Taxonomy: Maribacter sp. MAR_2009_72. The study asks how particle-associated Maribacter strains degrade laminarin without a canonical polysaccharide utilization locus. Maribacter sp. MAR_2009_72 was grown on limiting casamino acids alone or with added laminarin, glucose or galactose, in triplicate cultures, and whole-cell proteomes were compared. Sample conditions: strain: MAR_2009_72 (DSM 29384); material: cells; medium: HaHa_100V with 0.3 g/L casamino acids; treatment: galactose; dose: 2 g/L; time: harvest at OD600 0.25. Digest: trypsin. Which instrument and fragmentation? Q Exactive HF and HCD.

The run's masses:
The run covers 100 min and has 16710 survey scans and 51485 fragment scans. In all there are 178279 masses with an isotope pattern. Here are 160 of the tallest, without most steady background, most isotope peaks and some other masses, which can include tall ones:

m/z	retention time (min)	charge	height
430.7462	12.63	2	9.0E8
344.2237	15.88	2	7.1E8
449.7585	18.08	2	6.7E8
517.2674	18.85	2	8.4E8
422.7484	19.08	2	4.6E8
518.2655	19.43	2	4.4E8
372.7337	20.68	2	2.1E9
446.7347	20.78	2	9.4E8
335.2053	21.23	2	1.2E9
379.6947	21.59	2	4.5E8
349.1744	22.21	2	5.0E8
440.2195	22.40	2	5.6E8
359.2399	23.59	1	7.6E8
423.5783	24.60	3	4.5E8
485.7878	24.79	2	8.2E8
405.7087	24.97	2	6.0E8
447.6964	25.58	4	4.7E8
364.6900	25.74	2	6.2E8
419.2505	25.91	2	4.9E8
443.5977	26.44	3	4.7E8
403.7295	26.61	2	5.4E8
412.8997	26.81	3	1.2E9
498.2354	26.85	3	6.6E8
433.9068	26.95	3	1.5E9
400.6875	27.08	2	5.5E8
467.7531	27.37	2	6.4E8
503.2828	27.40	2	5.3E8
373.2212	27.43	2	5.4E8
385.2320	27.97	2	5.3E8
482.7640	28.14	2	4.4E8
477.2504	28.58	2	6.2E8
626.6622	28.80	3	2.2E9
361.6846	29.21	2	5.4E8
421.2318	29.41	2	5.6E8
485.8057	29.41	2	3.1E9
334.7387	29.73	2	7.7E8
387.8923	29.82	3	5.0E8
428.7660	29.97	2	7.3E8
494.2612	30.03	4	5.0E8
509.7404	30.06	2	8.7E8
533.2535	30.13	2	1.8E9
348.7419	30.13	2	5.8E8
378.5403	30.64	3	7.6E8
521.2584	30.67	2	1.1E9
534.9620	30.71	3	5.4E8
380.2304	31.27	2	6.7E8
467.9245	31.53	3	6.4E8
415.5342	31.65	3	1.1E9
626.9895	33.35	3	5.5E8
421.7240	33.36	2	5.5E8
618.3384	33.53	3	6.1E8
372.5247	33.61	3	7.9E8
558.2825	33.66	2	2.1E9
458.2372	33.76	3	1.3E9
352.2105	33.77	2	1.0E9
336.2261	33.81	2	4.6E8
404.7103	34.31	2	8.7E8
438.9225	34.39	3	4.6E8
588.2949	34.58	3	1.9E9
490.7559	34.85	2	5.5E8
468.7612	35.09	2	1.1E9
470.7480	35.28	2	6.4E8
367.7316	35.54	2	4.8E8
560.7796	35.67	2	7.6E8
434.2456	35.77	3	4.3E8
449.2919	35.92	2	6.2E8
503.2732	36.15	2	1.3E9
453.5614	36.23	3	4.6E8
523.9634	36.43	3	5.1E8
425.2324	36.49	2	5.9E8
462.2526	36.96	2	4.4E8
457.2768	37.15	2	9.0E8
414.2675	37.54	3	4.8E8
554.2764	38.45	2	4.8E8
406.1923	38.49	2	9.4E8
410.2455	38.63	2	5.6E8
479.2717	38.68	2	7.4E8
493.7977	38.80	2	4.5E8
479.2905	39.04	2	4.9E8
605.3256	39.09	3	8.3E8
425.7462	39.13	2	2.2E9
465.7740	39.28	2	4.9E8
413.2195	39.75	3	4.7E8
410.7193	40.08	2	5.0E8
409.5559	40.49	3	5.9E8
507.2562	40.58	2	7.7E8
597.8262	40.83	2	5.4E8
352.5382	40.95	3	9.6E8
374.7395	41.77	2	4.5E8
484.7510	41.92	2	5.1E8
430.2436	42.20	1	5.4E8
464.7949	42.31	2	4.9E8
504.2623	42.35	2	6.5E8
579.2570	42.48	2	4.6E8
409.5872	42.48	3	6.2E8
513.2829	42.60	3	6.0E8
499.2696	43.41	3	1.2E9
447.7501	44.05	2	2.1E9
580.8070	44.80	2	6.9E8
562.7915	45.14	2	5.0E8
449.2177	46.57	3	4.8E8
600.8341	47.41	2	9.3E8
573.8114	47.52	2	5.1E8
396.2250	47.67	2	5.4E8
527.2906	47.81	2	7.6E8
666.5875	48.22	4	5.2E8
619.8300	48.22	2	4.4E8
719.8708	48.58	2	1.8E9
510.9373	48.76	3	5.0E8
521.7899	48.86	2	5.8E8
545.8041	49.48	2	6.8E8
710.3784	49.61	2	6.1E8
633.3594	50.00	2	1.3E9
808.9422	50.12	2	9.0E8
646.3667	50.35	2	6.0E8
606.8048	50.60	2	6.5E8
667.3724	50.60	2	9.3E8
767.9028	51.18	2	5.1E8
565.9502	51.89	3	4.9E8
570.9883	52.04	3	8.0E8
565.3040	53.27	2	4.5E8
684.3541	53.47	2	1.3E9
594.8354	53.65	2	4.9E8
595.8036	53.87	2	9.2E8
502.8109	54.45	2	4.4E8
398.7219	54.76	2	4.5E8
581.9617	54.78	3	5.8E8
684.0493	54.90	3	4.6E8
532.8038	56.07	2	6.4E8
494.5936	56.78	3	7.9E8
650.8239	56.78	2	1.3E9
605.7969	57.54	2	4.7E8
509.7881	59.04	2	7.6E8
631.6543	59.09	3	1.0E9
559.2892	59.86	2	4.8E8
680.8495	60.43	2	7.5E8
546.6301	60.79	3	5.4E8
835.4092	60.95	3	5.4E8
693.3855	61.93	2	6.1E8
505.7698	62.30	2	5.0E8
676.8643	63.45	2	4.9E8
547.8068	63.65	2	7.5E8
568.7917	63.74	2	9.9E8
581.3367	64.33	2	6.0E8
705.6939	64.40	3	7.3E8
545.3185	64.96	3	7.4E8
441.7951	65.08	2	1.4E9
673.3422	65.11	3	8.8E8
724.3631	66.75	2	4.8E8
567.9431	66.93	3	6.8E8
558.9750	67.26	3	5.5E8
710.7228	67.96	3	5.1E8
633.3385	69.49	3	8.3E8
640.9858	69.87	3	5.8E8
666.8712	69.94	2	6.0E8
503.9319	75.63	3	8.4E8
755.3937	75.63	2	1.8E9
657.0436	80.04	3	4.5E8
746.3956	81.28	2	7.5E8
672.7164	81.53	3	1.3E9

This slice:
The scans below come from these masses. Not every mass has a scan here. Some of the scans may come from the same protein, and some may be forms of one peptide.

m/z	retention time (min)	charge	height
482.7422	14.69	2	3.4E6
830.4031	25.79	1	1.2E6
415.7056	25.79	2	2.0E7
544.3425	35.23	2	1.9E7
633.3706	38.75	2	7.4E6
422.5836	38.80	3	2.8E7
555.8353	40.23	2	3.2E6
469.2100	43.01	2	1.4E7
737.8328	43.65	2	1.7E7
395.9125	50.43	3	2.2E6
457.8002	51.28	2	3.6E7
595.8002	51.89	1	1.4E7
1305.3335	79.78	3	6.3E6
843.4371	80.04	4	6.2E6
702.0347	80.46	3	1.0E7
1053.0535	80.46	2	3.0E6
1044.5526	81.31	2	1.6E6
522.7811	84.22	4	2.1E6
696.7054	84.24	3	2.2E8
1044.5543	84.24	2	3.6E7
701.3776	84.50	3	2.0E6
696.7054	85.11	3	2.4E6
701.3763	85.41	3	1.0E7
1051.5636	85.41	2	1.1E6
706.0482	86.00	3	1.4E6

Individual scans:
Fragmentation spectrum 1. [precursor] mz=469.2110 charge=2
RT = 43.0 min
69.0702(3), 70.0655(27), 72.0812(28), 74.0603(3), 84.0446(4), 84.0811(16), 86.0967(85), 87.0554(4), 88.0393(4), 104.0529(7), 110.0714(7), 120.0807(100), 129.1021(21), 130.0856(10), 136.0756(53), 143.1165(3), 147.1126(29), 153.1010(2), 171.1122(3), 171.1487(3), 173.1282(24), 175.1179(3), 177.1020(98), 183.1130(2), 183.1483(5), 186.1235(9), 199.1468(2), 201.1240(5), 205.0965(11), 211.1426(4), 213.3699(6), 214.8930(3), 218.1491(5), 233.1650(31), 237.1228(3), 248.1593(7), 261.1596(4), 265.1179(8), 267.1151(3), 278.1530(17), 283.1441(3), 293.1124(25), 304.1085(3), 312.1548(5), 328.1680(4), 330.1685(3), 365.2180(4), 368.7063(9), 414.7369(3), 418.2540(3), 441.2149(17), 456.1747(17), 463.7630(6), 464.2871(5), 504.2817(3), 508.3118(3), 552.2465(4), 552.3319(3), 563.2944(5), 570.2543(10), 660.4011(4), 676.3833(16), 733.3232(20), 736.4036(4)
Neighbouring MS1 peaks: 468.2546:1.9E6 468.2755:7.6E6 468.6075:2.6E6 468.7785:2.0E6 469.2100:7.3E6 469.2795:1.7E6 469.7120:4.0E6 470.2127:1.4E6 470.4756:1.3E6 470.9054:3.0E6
Peptide candidates:
- GFYEYMK	almost certain, 99%
Explained peaks: 84.0446 immonium E-H2O; 84.0811 immonium K-NH3; 104.0529 immonium M; 120.0807 immonium F; 129.1021 y1-H2O; 130.0856 y1-NH3; 136.0756 immonium Y; 147.1126 y1; 177.1020 a2; 205.0965 b2; 265.1179 int. YE-CO; 278.1530 y2; 293.1124 int. YE; 441.2149 y3; 456.1747 int. YEY; 552.2465 y4-H2O; 570.2543 y4; 733.3232 y5

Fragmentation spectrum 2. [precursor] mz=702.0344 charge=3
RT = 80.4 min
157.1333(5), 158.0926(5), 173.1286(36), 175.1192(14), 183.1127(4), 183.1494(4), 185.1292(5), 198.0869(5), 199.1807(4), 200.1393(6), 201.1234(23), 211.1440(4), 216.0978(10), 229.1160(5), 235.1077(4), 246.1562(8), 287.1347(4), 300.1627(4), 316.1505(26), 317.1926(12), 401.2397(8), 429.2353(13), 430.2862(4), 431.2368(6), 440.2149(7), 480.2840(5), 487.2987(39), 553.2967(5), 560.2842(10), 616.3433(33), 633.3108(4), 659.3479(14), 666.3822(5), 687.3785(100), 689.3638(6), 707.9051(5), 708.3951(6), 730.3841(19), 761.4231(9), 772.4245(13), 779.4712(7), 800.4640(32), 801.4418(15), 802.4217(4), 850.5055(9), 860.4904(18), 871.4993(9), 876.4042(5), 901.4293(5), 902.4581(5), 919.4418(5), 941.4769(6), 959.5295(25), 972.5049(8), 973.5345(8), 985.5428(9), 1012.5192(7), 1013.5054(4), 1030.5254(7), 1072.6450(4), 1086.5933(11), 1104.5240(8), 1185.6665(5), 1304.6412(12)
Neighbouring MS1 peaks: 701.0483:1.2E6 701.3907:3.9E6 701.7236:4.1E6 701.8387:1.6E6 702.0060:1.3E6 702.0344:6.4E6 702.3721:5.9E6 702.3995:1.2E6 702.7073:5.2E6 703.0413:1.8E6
Peptide candidates:
- SIDIIM(ox)TEVTNAIAEGLAAR	almost certain, 99%
Explained peaks: 157.1333 int. AI-CO; 158.0926 y1-NH3; 173.1286 a2; 175.1192 y1; 183.1127 b2-H2O; 185.1292 int. AI; 198.0869 int. TN-H2O; 201.1234 b2; 216.0978 int. TN; 246.1562 y2; 287.1347 int. TNA; 316.1505 b3; 317.1926 y3; 401.2397 a4; 429.2353 b4; 487.2987 y5; 616.3433 y6; 687.3785 y7; 800.4640 y8; 871.4993 y9; 901.4293 b8-H2O; 919.4418 b8; 985.5428 y10; 1086.5933 y11; 1185.6665 y12; 1304.6412 b12
Probably mixed in: KVSFADLVVLAGTAAVENAAR, charge 3, m/z 701.39; its peaks: 431.2368 y4; 659.3479 y6; 730.3841 y7; 761.4231 b7; 860.4904 b8; 1030.5254 y11; 1072.6450 b10

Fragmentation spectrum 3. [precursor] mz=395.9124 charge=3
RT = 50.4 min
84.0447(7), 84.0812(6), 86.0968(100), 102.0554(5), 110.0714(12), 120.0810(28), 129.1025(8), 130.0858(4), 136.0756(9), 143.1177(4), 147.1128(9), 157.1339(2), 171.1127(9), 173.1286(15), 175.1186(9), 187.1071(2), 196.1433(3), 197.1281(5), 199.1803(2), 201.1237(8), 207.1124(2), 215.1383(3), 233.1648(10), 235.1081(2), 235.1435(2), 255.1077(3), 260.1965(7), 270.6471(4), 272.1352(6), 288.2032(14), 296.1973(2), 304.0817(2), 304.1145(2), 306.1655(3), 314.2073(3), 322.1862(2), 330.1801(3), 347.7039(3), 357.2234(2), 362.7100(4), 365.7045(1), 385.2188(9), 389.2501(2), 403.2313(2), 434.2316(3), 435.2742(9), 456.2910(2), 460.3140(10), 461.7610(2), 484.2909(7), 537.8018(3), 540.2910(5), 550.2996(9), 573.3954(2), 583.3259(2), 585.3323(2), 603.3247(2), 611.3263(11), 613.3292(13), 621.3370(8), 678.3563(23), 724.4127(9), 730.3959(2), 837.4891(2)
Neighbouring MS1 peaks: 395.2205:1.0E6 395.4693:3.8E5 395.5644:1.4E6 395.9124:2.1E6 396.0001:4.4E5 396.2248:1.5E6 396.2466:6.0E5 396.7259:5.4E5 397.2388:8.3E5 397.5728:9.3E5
Peptide candidates:
- DRIVEISILK	almost certain, 99%
Protein: DNA polymerase III subunit epsilon (CJ263_14605, A0A223V7T4, Maribacter cobaltidurans)
Explained peaks: 84.0447 immonium E-H2O; 84.0812 immonium K-NH3; 86.0968 immonium L/I; 102.0554 immonium E; 129.1025 y1-H2O; 130.0858 y1-NH3; 147.1128 y1; 255.1077 b2-NH3; 260.1965 y2; 272.1352 b2; 296.1973 int. ISI-H2O; 314.2073 int. ISI; 357.2234 a3; 385.2188 b3; 456.2910 a4; 460.3140 y4; 484.2909 b4; 573.3954 y5; 585.3323 a5; 613.3292 b5
Probably mixed in: LFSLIAHDLR, charge 3, m/z 395.56; its peaks: 175.1186 y1; 288.2032 y2; 403.2313 y3; 540.2910 y4; 611.3263 y5; 724.4127 y6; 837.4891 y7

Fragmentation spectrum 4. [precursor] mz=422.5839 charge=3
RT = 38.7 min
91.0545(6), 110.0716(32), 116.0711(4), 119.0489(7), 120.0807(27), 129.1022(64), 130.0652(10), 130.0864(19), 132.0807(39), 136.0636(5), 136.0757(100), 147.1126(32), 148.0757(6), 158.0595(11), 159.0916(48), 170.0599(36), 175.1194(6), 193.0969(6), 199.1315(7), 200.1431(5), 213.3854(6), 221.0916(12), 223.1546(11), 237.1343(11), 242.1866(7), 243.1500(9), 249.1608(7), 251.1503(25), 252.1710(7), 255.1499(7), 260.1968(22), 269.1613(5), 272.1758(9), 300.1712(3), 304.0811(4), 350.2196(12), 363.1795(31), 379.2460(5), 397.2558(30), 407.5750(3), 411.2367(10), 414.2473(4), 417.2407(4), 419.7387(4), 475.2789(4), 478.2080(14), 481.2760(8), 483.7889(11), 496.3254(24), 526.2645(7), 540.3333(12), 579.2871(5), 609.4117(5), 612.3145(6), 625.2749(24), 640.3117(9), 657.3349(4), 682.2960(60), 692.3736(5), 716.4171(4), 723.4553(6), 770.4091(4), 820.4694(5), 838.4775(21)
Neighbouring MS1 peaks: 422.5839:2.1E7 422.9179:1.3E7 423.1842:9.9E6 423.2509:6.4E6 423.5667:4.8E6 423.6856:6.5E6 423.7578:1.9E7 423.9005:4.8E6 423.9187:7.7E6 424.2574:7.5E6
Peptide candidates:
- WLKDNLVHLK	almost certain, 99%
Explained peaks: 110.0716 immonium H; 129.1022 y1-H2O; 130.0864 y1-NH3; 147.1126 y1; 159.0916 immonium W; 199.1315 y3++; 242.1866 y2-H2O; 260.1968 y2; 272.1758 a2; 300.1712 b2; 350.2196 int. LVH; 379.2460 y3-H2O; 397.2558 y3; 411.2367 b3-NH3; 419.7387 y7++; 475.2789 y8-NH3++; 483.7889 y8++; 496.3254 y4; 526.2645 b4-NH3; 540.3333 y9++; 609.4117 y5; 640.3117 b5-NH3; 657.3349 b5; 723.4553 y6; 770.4091 b6; 820.4694 y7-H2O; 838.4775 y7

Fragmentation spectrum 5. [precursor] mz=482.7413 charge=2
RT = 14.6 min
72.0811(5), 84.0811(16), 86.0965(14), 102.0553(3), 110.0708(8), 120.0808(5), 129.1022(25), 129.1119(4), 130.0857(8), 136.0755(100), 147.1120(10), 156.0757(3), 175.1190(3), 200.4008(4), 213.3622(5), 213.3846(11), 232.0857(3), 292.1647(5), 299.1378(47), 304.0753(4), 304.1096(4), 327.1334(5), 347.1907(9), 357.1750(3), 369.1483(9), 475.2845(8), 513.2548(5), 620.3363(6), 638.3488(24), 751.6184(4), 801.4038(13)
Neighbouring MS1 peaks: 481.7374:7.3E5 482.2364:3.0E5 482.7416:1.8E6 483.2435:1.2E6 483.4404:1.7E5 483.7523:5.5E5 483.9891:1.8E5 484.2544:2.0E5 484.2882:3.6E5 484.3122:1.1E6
Peptide candidates:
- YYYKAEK	almost certain, 99%
Explained peaks: 84.0811 immonium K-NH3; 102.0553 immonium E; 129.1022 y1-H2O; 130.0857 y1-NH3; 136.0755 immonium Y; 147.1120 y1; 292.1647 int. YK; 299.1378 a2; 327.1334 b2; 347.1907 y3; 475.2845 y4; 620.3363 y5-H2O; 638.3488 y5; 801.4038 y6

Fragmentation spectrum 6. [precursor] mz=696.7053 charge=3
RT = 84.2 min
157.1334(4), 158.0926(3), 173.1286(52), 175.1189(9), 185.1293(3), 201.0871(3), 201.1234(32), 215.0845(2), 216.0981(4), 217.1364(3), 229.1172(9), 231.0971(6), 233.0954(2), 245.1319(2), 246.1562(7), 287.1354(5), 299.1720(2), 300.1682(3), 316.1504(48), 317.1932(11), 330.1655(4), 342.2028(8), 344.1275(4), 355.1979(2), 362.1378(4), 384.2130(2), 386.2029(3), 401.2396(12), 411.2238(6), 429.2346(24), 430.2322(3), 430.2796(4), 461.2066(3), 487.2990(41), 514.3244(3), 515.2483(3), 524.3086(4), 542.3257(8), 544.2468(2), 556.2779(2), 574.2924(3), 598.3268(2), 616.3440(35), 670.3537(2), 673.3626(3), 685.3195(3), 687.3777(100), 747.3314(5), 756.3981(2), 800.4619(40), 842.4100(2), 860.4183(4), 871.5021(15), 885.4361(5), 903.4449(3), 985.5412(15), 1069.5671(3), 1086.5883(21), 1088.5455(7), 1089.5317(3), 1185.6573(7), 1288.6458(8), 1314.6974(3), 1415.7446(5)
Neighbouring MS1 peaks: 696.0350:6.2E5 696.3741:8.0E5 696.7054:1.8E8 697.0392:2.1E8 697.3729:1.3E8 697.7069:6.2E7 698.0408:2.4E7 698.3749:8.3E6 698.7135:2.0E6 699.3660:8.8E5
Against scan 2, this peptide measures about 15.99 Da lighter. The peaks in common include that scan's y5, y6, y7, y8, y9, y10, y11 and y12. Moved by the same mass: scan 2's b8 to 903.4449, b12 to 1288.6458.
Peptide candidates:
- SIDIIMTEVTNAIAEGLAAR	almost certain, 99%
Explained peaks: 157.1334 int. AI-CO; 158.0926 y1-NH3; 173.1286 a2; 175.1189 y1; 185.1293 int. AI; 201.0871 int. AE; 201.1234 b2; 215.0845 int. MT-H2O; 216.0981 int. TN; 217.1364 int. IM-CO; 229.1172 int. ID; 231.0971 int. TE; 233.0954 int. MT; 245.1319 int. IM; 246.1562 y2; 287.1354 int. TNA; 299.1720 int. NAI; 300.1682 y3-NH3; 316.1504 b3; 317.1932 y3; 330.1655 int. TEV; 342.2028 int. IDI; 344.1275 int. MTE-H2O; 362.1378 int. MTE; 386.2029 int. VTNA; 401.2396 a4; 411.2238 b4-H2O; 429.2346 b4; 430.2796 y4; 461.2066 int. MTEV; 487.2990 y5; 524.3086 b5-H2O; 598.3268 y6-H2O; 616.3440 y6; 670.3537 y7-NH3; 673.3626 b6; 687.3777 y7; 756.3981 b7-H2O; 800.4619 y8; 871.5021 y9; 885.4361 b8-H2O; 903.4449 b8; 985.5412 y10; 1069.5671 y11-NH3; 1086.5883 y11; 1185.6573 y12; 1288.6458 b12; 1314.6974 y13; 1415.7446 y14

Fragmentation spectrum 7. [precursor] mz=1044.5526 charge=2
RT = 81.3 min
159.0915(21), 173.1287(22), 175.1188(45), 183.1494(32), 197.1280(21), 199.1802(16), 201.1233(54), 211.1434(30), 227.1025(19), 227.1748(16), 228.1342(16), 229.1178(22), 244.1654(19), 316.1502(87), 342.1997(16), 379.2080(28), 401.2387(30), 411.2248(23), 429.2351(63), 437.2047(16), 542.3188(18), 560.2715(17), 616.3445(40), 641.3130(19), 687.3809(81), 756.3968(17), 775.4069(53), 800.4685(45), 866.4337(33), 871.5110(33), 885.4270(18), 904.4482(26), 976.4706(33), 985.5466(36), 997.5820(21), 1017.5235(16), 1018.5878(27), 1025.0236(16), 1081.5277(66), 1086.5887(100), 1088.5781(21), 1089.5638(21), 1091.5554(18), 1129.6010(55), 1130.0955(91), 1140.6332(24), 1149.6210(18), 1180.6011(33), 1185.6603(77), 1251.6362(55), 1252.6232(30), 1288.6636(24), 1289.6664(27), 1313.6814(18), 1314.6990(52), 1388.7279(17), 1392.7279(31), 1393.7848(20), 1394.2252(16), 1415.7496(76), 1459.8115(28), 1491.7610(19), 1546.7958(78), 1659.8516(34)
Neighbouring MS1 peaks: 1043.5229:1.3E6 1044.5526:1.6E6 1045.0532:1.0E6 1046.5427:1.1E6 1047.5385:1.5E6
The same neutral mass as scan 6, at another charge, but 3 min earlier. Recurring here: scan 6's y7, y8, y9, y10, y11, y12, y13 and y14.
Peptide candidates:
- SIDIIMTEVTNAIAEGLAAR	almost certain, 99%
Explained peaks: 173.1287 a2; 175.1188 y1; 199.1802 int. II-CO; 201.1233 b2; 227.1748 int. II; 229.1178 int. ID; 316.1502 b3; 401.2387 a4; 411.2248 b4-H2O; 429.2351 b4; 542.3188 b5; 616.3445 y6; 687.3809 y7; 756.3968 b7-H2O; 800.4685 y8; 871.5110 y9; 885.4270 b8-H2O; 985.5466 y10; 1086.5887 y11; 1185.6603 y12; 1288.6636 b12; 1289.6664 b12 isotope; 1314.6990 y13; 1415.7496 y14; 1546.7958 y15; 1659.8516 y16

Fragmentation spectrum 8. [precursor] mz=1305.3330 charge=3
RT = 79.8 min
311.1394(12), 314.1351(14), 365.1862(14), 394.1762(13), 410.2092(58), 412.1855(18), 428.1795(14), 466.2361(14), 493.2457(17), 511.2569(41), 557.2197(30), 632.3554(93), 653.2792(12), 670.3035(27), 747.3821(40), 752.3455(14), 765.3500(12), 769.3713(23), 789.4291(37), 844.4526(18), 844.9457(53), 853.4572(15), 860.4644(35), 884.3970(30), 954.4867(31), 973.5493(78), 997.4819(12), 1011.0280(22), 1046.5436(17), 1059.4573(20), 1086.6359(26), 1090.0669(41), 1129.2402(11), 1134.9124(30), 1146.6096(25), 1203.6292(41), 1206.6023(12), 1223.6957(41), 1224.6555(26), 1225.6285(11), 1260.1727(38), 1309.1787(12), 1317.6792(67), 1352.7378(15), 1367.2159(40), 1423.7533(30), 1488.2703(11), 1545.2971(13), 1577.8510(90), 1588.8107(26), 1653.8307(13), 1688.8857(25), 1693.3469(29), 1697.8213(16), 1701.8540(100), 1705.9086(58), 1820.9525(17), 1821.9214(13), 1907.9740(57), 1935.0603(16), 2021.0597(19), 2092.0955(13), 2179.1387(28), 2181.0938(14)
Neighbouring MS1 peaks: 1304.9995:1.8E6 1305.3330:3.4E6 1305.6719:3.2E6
Peptide candidates: no confident match

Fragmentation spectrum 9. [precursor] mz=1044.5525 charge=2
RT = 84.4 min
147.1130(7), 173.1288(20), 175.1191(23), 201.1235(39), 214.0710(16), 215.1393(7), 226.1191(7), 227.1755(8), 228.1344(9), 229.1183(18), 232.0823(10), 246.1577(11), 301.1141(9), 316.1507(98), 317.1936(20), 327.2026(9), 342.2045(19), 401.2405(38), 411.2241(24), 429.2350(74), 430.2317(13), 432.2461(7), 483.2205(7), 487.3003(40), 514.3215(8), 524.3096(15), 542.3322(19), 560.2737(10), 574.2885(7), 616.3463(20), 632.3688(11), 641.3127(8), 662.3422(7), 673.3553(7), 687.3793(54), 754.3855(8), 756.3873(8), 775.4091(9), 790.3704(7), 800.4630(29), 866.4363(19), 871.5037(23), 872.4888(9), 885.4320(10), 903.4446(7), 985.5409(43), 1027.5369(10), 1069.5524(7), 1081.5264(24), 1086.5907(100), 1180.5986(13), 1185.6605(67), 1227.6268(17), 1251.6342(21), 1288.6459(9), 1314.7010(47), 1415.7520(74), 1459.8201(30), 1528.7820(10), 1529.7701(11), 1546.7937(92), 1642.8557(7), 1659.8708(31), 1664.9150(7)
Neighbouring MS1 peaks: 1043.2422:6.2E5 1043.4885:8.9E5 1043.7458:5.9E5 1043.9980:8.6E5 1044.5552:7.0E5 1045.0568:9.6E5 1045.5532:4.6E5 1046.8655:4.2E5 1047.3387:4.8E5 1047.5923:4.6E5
The same precursor as scan 7, but 3 min later. The peaks in common include that scan's y9, y10, y11, y12, y13, y14, y15 and y16.
Peptide candidates:
- SIDIIMTEVTNAIAEGLAAR	almost certain, 99%
Explained peaks: 173.1288 a2; 175.1191 y1; 201.1235 b2; 227.1755 int. II; 229.1183 int. ID; 246.1577 y2; 316.1507 b3; 317.1936 y3; 342.2045 int. IDI; 401.2405 a4; 411.2241 b4-H2O; 429.2350 b4; 487.3003 y5; 524.3096 b5-H2O; 616.3463 y6; 673.3553 b6; 687.3793 y7; 800.4630 y8; 871.5037 y9; 885.4320 b8-H2O; 903.4446 b8; 985.5409 y10; 1086.5907 y11; 1185.6605 y12; 1288.6459 b12; 1314.7010 y13; 1415.7520 y14; 1528.7820 y15-H2O; 1529.7701 y15-NH3; 1546.7937 y15; 1642.8557 y16-NH3; 1659.8708 y16

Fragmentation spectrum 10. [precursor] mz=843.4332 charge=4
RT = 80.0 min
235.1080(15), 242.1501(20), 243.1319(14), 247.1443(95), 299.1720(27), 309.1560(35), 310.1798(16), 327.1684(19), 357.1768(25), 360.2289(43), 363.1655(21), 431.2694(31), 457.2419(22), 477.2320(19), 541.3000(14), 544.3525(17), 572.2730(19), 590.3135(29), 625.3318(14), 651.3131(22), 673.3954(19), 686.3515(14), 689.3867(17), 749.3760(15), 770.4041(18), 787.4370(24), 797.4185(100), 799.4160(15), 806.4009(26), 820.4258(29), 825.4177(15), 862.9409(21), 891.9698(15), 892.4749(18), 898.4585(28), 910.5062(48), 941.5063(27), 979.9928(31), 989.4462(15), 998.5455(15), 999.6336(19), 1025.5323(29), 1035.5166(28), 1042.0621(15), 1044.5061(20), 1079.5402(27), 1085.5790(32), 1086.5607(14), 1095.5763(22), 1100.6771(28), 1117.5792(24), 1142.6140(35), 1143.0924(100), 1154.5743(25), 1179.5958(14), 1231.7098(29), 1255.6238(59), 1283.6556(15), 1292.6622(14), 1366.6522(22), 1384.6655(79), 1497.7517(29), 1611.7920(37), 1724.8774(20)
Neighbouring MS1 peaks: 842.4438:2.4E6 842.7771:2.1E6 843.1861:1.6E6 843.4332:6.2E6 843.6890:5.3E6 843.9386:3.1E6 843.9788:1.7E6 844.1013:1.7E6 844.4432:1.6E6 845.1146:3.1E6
Peptide candidates:
- FVLALENPQTVAQYALNIETEDLPKDFYK as its M+1 isotope	more likely than not, 70%
- FVLALENPQ(deam)TVAQYALNIETEDLPKDFYK	less likely, 20%
Explained peaks for the leading candidate: 235.1080 int. YA; 247.1443 b2; 299.1720 int. VAQ; 309.1560 int. PQT-H2O; 310.1798 y2; 327.1684 int. PQT; 357.1768 int. LEN; 360.2289 b3; 363.1655 int. AQY; 431.2694 b4; 457.2419 y3; 544.3525 b5; 572.2730 y4; 625.3318 int. PQTVAQ; 651.3131 int. PKDFY; 673.3954 b6; 749.3760 y12++; 770.4041 b7-NH3; 787.4370 b7; 797.4185 y6; 806.4009 y13++; 862.9409 y14++; 898.4585 y15++; 910.5062 y7; 979.9928 y16++; 1025.5323 y8; 1035.5166 y17-NH3++; 1079.5402 y18++; 1095.5763 b10-H2O; 1154.5743 y9; 1179.5958 y20++; 1255.6238 y10; 1366.6522 y11-H2O; 1384.6655 y11; 1497.7517 y12; 1611.7920 y13; 1724.8774 y14

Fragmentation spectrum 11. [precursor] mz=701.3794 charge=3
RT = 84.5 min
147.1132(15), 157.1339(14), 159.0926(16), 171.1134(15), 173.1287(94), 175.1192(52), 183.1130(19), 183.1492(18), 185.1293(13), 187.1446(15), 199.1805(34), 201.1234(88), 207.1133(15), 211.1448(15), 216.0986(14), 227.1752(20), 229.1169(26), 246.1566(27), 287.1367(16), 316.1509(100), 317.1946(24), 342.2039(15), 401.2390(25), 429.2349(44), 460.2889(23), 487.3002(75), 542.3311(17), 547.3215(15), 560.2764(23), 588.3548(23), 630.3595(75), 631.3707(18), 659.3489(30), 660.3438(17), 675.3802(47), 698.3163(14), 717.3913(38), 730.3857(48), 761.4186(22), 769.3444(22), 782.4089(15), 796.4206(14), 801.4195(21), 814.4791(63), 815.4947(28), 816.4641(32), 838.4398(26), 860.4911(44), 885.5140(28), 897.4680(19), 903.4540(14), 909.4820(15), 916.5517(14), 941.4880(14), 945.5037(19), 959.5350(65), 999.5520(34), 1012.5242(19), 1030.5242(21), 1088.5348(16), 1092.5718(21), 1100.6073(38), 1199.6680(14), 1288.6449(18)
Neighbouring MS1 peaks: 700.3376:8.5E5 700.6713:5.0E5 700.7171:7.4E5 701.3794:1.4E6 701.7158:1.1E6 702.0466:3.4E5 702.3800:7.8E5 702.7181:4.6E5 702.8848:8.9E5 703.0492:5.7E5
Compared with scan 6, the neutral mass is about 14.02 Da heavier. Shared peaks include scan 6's b3, b4, b8, b12, y1, y2, y3 and y5. Shifted by that mass: that scan's y6 to 630.3595, y8 to 814.4791, y9 to 885.5140, y10 to 999.5520, y11 to 1100.6073.
Peptide candidates:
- SIDIIMTEVTNAIAE(me)GLAAR	highly likely, 90%
Explained peaks: 157.1339 int. AI-CO; 171.1134 int. GL; 173.1287 a2; 175.1192 y1; 183.1130 b2-H2O; 185.1293 int. AI; 199.1805 int. II-CO; 201.1234 b2; 216.0986 int. TN; 227.1752 int. II; 229.1169 int. ID; 246.1566 y2; 287.1367 int. TNA; 316.1509 b3; 317.1946 y3; 342.2039 int. IDI; 401.2390 a4; 429.2349 b4; 487.3002 y5; 630.3595 y6; 814.4791 y8; 885.5140 y9; 903.4540 b8; 999.5520 y10; 1100.6073 y11; 1199.6680 y12; 1288.6449 b12

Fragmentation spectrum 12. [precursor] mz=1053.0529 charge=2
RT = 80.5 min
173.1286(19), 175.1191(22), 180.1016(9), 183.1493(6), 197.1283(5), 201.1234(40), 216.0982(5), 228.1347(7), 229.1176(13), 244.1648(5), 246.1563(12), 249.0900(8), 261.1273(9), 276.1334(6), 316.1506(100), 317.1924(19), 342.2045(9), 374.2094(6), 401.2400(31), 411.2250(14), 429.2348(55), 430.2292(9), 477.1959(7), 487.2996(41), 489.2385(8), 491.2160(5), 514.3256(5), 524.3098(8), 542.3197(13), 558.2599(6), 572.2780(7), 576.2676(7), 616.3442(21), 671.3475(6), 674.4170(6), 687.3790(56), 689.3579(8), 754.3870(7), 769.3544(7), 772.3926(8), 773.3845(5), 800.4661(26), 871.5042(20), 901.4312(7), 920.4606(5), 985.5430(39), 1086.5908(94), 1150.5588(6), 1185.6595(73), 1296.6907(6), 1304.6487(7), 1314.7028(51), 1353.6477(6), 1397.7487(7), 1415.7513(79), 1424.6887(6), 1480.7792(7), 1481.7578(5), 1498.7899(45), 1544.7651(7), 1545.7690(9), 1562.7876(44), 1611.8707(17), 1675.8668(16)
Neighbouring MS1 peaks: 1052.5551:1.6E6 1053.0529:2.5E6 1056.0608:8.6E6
Peptide candidates:
- SIDIIM(ox)TEVTNAIAEGLAAR as its M+1 isotope	almost certain, 99%
Explained peaks: 173.1286 a2; 175.1191 y1; 201.1234 b2; 216.0982 int. TN; 229.1176 int. ID; 246.1563 y2; 249.0900 int. M(ox)T; 261.1273 int. IM(ox); 316.1506 b3; 317.1924 y3; 342.2045 int. IDI; 374.2094 int. IIM(ox); 401.2400 a4; 411.2250 b4-H2O; 429.2348 b4; 487.2996 y5; 489.2385 int. DIIM(ox); 491.2160 int. IM(ox)TE; 514.3256 a5; 524.3098 b5-H2O; 542.3197 b5; 616.3442 y6; 671.3475 b6-H2O; 687.3790 y7; 689.3579 b6; 772.3926 b7-H2O; 773.3845 y15-NH3++; 800.4661 y8; 871.5042 y9; 901.4312 b8-H2O; 985.5430 y10; 1086.5908 y11; 1185.6595 y12; 1296.6907 y13-H2O; 1304.6487 b12; 1314.7028 y13; 1397.7487 y14-H2O; 1415.7513 y14; 1498.7899 y15-CH4SO; 1544.7651 y15-H2O; 1545.7690 y15-NH3; 1562.7876 y15; 1611.8707 y16-CH4SO; 1675.8668 y16

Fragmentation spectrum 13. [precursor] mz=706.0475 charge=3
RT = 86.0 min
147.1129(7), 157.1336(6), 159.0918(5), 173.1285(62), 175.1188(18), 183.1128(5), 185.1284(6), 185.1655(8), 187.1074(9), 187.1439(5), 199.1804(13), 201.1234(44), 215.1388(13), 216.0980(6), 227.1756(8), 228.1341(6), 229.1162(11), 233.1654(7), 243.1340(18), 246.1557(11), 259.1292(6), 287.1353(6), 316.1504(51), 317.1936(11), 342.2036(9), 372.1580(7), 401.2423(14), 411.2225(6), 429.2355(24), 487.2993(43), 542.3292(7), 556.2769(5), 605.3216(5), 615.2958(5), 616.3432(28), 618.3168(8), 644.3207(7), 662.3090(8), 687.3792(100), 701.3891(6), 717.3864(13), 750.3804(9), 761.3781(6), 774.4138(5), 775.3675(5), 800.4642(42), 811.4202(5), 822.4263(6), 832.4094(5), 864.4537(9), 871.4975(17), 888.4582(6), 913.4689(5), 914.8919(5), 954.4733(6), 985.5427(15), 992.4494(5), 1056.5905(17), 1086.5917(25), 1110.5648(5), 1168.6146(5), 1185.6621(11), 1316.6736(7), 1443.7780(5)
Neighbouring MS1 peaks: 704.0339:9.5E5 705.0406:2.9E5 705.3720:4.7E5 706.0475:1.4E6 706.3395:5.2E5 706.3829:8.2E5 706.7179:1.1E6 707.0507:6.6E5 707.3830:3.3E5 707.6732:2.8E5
Peptide candidates: no reliable match

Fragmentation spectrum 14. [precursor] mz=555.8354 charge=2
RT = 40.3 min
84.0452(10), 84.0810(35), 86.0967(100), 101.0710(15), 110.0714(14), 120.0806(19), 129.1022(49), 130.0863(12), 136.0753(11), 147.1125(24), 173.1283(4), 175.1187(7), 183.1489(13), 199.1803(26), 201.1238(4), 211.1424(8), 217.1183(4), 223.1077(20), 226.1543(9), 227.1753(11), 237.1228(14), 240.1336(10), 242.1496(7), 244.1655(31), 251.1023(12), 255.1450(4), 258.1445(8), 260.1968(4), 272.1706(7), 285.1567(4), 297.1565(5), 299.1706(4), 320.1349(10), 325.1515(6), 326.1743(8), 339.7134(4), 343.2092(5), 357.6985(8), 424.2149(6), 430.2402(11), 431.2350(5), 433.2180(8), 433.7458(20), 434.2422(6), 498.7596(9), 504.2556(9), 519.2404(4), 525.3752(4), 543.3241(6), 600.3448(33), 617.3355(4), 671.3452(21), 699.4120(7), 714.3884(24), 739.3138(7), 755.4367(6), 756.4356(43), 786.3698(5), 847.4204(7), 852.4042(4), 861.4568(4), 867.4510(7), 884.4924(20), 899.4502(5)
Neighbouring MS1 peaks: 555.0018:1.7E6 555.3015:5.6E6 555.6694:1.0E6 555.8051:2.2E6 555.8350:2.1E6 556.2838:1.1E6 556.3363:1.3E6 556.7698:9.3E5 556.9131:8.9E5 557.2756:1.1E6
Peptide candidates:
- ILQGVGLSAPR	almost certain, 99%
Protein: Bcr/CflA family drug resistance efflux transporter (CJ263_00815, A0A223V1T0, Maribacter cobaltidurans)
Explained peaks: 84.0452 immonium Q-NH3; 86.0967 immonium L/I; 101.0710 immonium Q; 175.1187 y1; 199.1803 a2; 227.1753 b2; 240.1336 int. GLS-H2O; 255.1450 y2-NH3; 258.1445 int. GLS; 272.1706 y2; 285.1567 int. QGV; 299.1706 int. LQG; 343.2092 y3; 430.2402 y4; 433.7458 y9-H2O++; 543.3241 y5; 600.3448 y6; 699.4120 y7; 756.4356 y8; 884.4924 y9

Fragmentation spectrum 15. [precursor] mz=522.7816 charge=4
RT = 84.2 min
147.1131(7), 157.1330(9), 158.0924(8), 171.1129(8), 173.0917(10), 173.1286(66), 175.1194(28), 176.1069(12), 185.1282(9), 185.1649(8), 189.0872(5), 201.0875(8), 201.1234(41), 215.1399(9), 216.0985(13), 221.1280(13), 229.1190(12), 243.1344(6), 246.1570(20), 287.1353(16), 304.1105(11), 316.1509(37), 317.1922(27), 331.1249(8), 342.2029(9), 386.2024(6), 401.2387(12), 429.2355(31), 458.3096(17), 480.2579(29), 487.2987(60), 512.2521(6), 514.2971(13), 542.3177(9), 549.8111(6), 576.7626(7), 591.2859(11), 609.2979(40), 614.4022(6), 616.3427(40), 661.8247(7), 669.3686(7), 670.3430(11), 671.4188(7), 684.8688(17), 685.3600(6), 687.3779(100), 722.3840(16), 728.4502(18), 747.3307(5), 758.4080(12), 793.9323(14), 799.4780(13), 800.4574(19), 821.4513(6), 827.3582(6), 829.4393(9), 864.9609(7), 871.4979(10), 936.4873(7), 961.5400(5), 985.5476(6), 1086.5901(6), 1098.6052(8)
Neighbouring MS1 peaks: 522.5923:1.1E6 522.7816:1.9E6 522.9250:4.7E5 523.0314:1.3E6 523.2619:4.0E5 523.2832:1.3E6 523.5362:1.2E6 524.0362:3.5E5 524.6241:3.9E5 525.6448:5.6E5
Same neutral mass as scan 6, at another charge and at about the same time. The peaks in common include scan 6's y3, y5, y6, y7, y8, y9, y10 and y11.
Peptide candidates:
- SIDIIMTEVTNAIAEGLAAR	almost certain, 99%
Explained peaks: 157.1330 int. AI-CO; 158.0924 y1-NH3; 171.1129 int. GL; 173.0917 int. AE-CO; 173.1286 a2; 175.1194 y1; 185.1282 int. AI; 201.0875 int. AE; 201.1234 b2; 216.0985 int. TN; 229.1190 int. ID; 246.1570 y2; 287.1353 int. TNA; 316.1509 b3; 317.1922 y3; 342.2029 int. IDI; 386.2024 int. VTNA; 401.2387 a4; 429.2355 b4; 487.2987 y5; 542.3177 b5; 616.3427 y6; 669.3686 y7-H2O; 670.3430 y7-NH3; 687.3779 y7; 800.4574 y8; 871.4979 y9; 985.5476 y10; 1086.5901 y11

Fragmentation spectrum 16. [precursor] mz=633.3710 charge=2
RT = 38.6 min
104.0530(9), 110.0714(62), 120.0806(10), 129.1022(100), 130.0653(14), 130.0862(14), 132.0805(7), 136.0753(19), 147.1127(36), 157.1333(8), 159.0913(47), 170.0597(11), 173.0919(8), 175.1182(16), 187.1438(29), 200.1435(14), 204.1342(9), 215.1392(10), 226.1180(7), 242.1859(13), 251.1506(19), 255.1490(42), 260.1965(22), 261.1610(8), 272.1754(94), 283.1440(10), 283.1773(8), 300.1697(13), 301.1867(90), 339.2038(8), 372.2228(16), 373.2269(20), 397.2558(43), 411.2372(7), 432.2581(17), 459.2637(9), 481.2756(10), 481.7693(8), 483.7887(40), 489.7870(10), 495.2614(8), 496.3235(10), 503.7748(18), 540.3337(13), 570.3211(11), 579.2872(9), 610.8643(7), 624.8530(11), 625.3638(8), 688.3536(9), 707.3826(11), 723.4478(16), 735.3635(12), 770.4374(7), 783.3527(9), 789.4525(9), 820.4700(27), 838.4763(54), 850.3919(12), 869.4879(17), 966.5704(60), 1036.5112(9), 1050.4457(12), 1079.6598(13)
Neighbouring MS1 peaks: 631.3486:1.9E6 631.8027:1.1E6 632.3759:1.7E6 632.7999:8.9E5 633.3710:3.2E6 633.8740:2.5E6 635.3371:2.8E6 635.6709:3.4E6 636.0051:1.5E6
The same neutral mass as scan 4, at another charge and at about the same time. Shared peaks include that scan's y1, y2, y3, y4, y6, y7, y8++ and y9++.
Peptide candidates:
- WLKDNLVHLK	almost certain, 99%
Explained peaks: 110.0714 immonium H; 129.1022 y1-H2O; 130.0862 y1-NH3; 147.1127 y1; 159.0913 immonium W; 242.1859 y2-H2O; 251.1506 int. HL; 260.1965 y2; 272.1754 a2; 300.1697 b2; 397.2558 y3; 411.2372 b3-NH3; 483.7887 y8++; 495.2614 b8-NH3++; 496.3235 y4; 503.7748 b8++; 540.3337 y9++; 624.8530 parent-NH3++; 723.4478 y6; 820.4700 y7-H2O; 838.4763 y7; 869.4879 b7; 966.5704 y8; 1079.6598 y9

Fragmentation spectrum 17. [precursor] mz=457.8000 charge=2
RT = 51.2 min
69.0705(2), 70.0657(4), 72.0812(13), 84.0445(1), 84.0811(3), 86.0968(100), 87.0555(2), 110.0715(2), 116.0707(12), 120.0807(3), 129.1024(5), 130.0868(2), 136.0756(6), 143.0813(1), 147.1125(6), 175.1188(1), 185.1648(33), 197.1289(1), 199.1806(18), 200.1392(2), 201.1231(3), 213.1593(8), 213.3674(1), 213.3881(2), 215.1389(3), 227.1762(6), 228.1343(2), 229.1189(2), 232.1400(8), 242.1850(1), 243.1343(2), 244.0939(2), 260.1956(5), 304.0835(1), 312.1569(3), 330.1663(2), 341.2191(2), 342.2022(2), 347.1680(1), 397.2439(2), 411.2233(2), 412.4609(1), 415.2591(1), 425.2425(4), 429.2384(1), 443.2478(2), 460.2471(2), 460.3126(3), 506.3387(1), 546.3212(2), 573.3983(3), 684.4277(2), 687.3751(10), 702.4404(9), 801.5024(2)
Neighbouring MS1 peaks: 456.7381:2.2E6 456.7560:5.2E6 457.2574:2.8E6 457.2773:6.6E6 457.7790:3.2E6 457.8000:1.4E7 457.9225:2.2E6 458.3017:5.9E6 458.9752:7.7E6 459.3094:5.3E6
Against scan 3, the neutral mass is about 271.13 Da lighter. Recurring here: scan 3's y1, y2, y4 and y5. Shifted by that mass: scan 3's b4 to 213.1593 (b2 here), b5 to 342.2022 (b3 here).
Peptide candidates:
- IVEISILK	almost certain, 99%
Protein: DNA polymerase III subunit epsilon (CJ263_14605, A0A223V7T4, Maribacter cobaltidurans)
Explained peaks: 72.0812 immonium V; 84.0445 immonium E-H2O; 84.0811 immonium K-NH3; 86.0968 immonium L/I; 129.1024 y1-H2O; 130.0868 y1-NH3; 147.1125 y1; 185.1648 a2; 199.1806 int. IL-CO; 201.1231 int. IS; 213.1593 b2; 215.1389 int. EI-CO; 227.1762 int. IL; 229.1189 int. VE; 242.1850 y2-H2O; 243.1343 int. EI; 260.1956 y2; 312.1569 int. EIS-H2O; 330.1663 int. EIS; 342.2022 b3; 443.2478 int. EISI; 460.3126 y4; 573.3983 y5; 684.4277 y6-H2O; 702.4404 y6; 801.5024 y7

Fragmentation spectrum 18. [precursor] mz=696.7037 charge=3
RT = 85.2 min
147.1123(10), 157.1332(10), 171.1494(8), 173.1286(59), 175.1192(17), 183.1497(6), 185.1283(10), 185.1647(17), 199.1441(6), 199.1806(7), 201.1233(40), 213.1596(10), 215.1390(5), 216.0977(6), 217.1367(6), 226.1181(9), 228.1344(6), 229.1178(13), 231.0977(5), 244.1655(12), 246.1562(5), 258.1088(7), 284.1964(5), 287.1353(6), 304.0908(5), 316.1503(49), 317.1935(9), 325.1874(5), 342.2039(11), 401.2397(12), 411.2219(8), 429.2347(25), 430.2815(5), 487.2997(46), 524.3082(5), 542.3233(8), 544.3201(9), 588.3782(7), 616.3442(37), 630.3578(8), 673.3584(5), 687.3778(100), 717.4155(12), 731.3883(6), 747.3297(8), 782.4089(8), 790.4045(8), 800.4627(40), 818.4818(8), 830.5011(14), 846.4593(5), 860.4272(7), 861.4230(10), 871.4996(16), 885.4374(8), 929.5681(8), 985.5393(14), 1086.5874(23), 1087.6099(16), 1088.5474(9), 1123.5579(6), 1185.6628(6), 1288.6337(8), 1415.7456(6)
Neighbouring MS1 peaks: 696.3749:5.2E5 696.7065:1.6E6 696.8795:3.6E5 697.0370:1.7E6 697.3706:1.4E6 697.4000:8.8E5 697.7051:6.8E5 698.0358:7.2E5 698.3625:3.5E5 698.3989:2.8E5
Same neutral mass as scan 9, at another charge. The peaks in common include that scan's y6, y7, y8, y9, y10, y11, y12 and y14.
Peptide candidates:
- SIDIIMTEVTNAIAEGLAAR	almost certain, 99%
Explained peaks: 157.1332 int. AI-CO; 173.1286 a2; 175.1192 y1; 185.1283 int. AI; 201.1233 b2; 216.0977 int. TN; 229.1178 int. ID; 231.0977 int. TE; 246.1562 y2; 258.1088 int. AEG; 287.1353 int. TNA; 316.1503 b3; 317.1935 y3; 342.2039 int. IDI; 401.2397 a4; 411.2219 b4-H2O; 429.2347 b4; 430.2815 y4; 487.2997 y5; 524.3082 b5-H2O; 542.3233 b5; 616.3442 y6; 673.3584 b6; 687.3778 y7; 800.4627 y8; 871.4996 y9; 885.4374 b8-H2O; 985.5393 y10; 1086.5874 y11; 1185.6628 y12; 1415.7456 y14

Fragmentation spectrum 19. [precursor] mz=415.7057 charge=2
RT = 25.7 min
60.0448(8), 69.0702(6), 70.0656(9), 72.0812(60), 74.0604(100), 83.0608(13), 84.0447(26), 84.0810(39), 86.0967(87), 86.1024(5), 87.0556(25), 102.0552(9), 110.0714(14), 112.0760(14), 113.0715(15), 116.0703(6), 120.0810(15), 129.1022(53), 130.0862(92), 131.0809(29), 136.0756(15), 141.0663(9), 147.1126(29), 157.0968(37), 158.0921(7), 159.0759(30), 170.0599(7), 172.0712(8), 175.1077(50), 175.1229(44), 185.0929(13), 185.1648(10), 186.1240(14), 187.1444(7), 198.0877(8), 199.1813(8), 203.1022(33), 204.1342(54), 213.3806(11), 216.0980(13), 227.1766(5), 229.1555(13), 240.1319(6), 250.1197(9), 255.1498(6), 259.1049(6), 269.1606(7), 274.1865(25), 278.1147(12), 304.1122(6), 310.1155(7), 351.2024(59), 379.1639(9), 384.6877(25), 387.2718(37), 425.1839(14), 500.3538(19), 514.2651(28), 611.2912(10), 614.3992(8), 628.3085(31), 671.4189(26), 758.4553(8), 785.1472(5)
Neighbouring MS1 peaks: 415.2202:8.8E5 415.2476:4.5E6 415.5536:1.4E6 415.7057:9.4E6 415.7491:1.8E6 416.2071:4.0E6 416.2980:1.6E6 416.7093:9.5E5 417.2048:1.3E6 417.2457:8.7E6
Peptide candidates:
- TTNYFGK	almost certain, 99%
Explained peaks: 74.0604 a1; 84.0810 immonium K-NH3; 87.0556 immonium N; 120.0810 immonium F; 129.1022 y1-H2O; 130.0862 y1-NH3; 136.0756 immonium Y; 147.1126 y1; 175.1077 a2; 185.0929 b2-H2O; 186.1240 y2-H2O; 203.1022 b2; 204.1342 y2; 351.2024 y3; 379.1639 int. TNY; 425.1839 int. NYF; 514.2651 y4; 628.3085 y5

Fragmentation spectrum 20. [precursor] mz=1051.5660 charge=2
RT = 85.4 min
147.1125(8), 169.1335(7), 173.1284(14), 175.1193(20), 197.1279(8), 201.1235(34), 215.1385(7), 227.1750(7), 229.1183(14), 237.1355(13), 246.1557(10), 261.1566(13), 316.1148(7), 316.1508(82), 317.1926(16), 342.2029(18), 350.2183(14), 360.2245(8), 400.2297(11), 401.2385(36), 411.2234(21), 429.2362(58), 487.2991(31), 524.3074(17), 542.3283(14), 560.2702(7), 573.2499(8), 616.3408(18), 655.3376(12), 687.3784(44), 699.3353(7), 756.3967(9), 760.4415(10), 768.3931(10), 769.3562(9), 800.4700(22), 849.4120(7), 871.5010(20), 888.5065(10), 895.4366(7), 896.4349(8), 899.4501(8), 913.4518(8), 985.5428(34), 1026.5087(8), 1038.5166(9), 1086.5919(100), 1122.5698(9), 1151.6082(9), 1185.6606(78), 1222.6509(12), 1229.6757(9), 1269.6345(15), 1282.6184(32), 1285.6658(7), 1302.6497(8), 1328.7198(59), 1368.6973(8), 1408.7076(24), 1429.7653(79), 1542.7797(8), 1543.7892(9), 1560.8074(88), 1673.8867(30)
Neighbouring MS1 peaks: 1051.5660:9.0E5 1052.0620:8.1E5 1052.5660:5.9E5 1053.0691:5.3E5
Same neutral mass as scan 11, in a different charge state. A modification may sit on another residue here, which would move the fragments between the two sites. The peaks in common include that scan's b2, b3, b4, y1, y2, y3 and y5.
Peptide candidates:
- SIDIIMTE(me)VTNAIAEGLAAR	highly likely, 90%
Explained peaks: 173.1284 a2; 175.1193 y1; 201.1235 b2; 227.1750 int. II; 229.1183 int. ID; 246.1557 y2; 316.1508 b3; 317.1926 y3; 342.2029 int. IDI; 401.2385 a4; 411.2234 b4-H2O; 429.2362 b4; 487.2991 y5; 524.3074 b5-H2O; 616.3408 y6; 687.3784 y7; 756.3967 b7-H2O; 800.4700 y8; 871.5010 y9; 899.4501 b8-H2O; 985.5428 y10; 1086.5919 y11; 1185.6606 y12; 1328.7198 y13; 1429.7653 y14; 1543.7892 y15-NH3; 1560.8074 y15; 1673.8867 y16

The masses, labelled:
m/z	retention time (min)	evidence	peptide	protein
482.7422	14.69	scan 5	YYYKAEK	-
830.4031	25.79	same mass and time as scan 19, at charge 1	TTNYFGK	-
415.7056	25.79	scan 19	TTNYFGK	-
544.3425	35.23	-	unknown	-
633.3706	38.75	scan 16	WLKDNLVHLK	-
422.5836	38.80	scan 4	WLKDNLVHLK	-
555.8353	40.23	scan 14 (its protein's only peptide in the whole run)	ILQGVGLSAPR	Bcr/CflA family drug resistance efflux transporter (A0A223V1T0) (rests on one peptide)
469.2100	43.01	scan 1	GFYEYMK	-
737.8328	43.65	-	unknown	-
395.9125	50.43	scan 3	DRIVEISILK	DNA polymerase III subunit epsilon (A0A223V7T4)
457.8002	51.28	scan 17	IVEISILK	DNA polymerase III subunit epsilon (A0A223V7T4)
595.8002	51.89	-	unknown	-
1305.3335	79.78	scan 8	unknown	-
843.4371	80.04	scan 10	FVLALENPQTVAQYALNIETEDLPKDFYK as its M+1 isotope (uncertain)	-
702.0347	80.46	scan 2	SIDIIM(ox)TEVTNAIAEGLAAR	-
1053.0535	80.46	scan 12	SIDIIM(ox)TEVTNAIAEGLAAR as its M+1 isotope	-
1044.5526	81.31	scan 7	SIDIIMTEVTNAIAEGLAAR	-
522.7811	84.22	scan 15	SIDIIMTEVTNAIAEGLAAR	-
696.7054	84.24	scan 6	SIDIIMTEVTNAIAEGLAAR	-
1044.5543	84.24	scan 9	SIDIIMTEVTNAIAEGLAAR	-
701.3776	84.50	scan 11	SIDIIMTEVTNAIAE(me)GLAAR	-
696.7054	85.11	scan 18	SIDIIMTEVTNAIAEGLAAR	-
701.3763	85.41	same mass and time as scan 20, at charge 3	SIDIIMTE(me)VTNAIAEGLAAR	-
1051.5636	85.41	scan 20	SIDIIMTE(me)VTNAIAEGLAAR	-
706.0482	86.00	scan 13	unknown	-

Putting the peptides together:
- Scans 3 and 17: 2 peptides of DNA polymerase III subunit epsilon (CJ263_14605, A0A223V7T4, Maribacter cobaltidurans). These scans cover residues 24-33 of its 258 residues.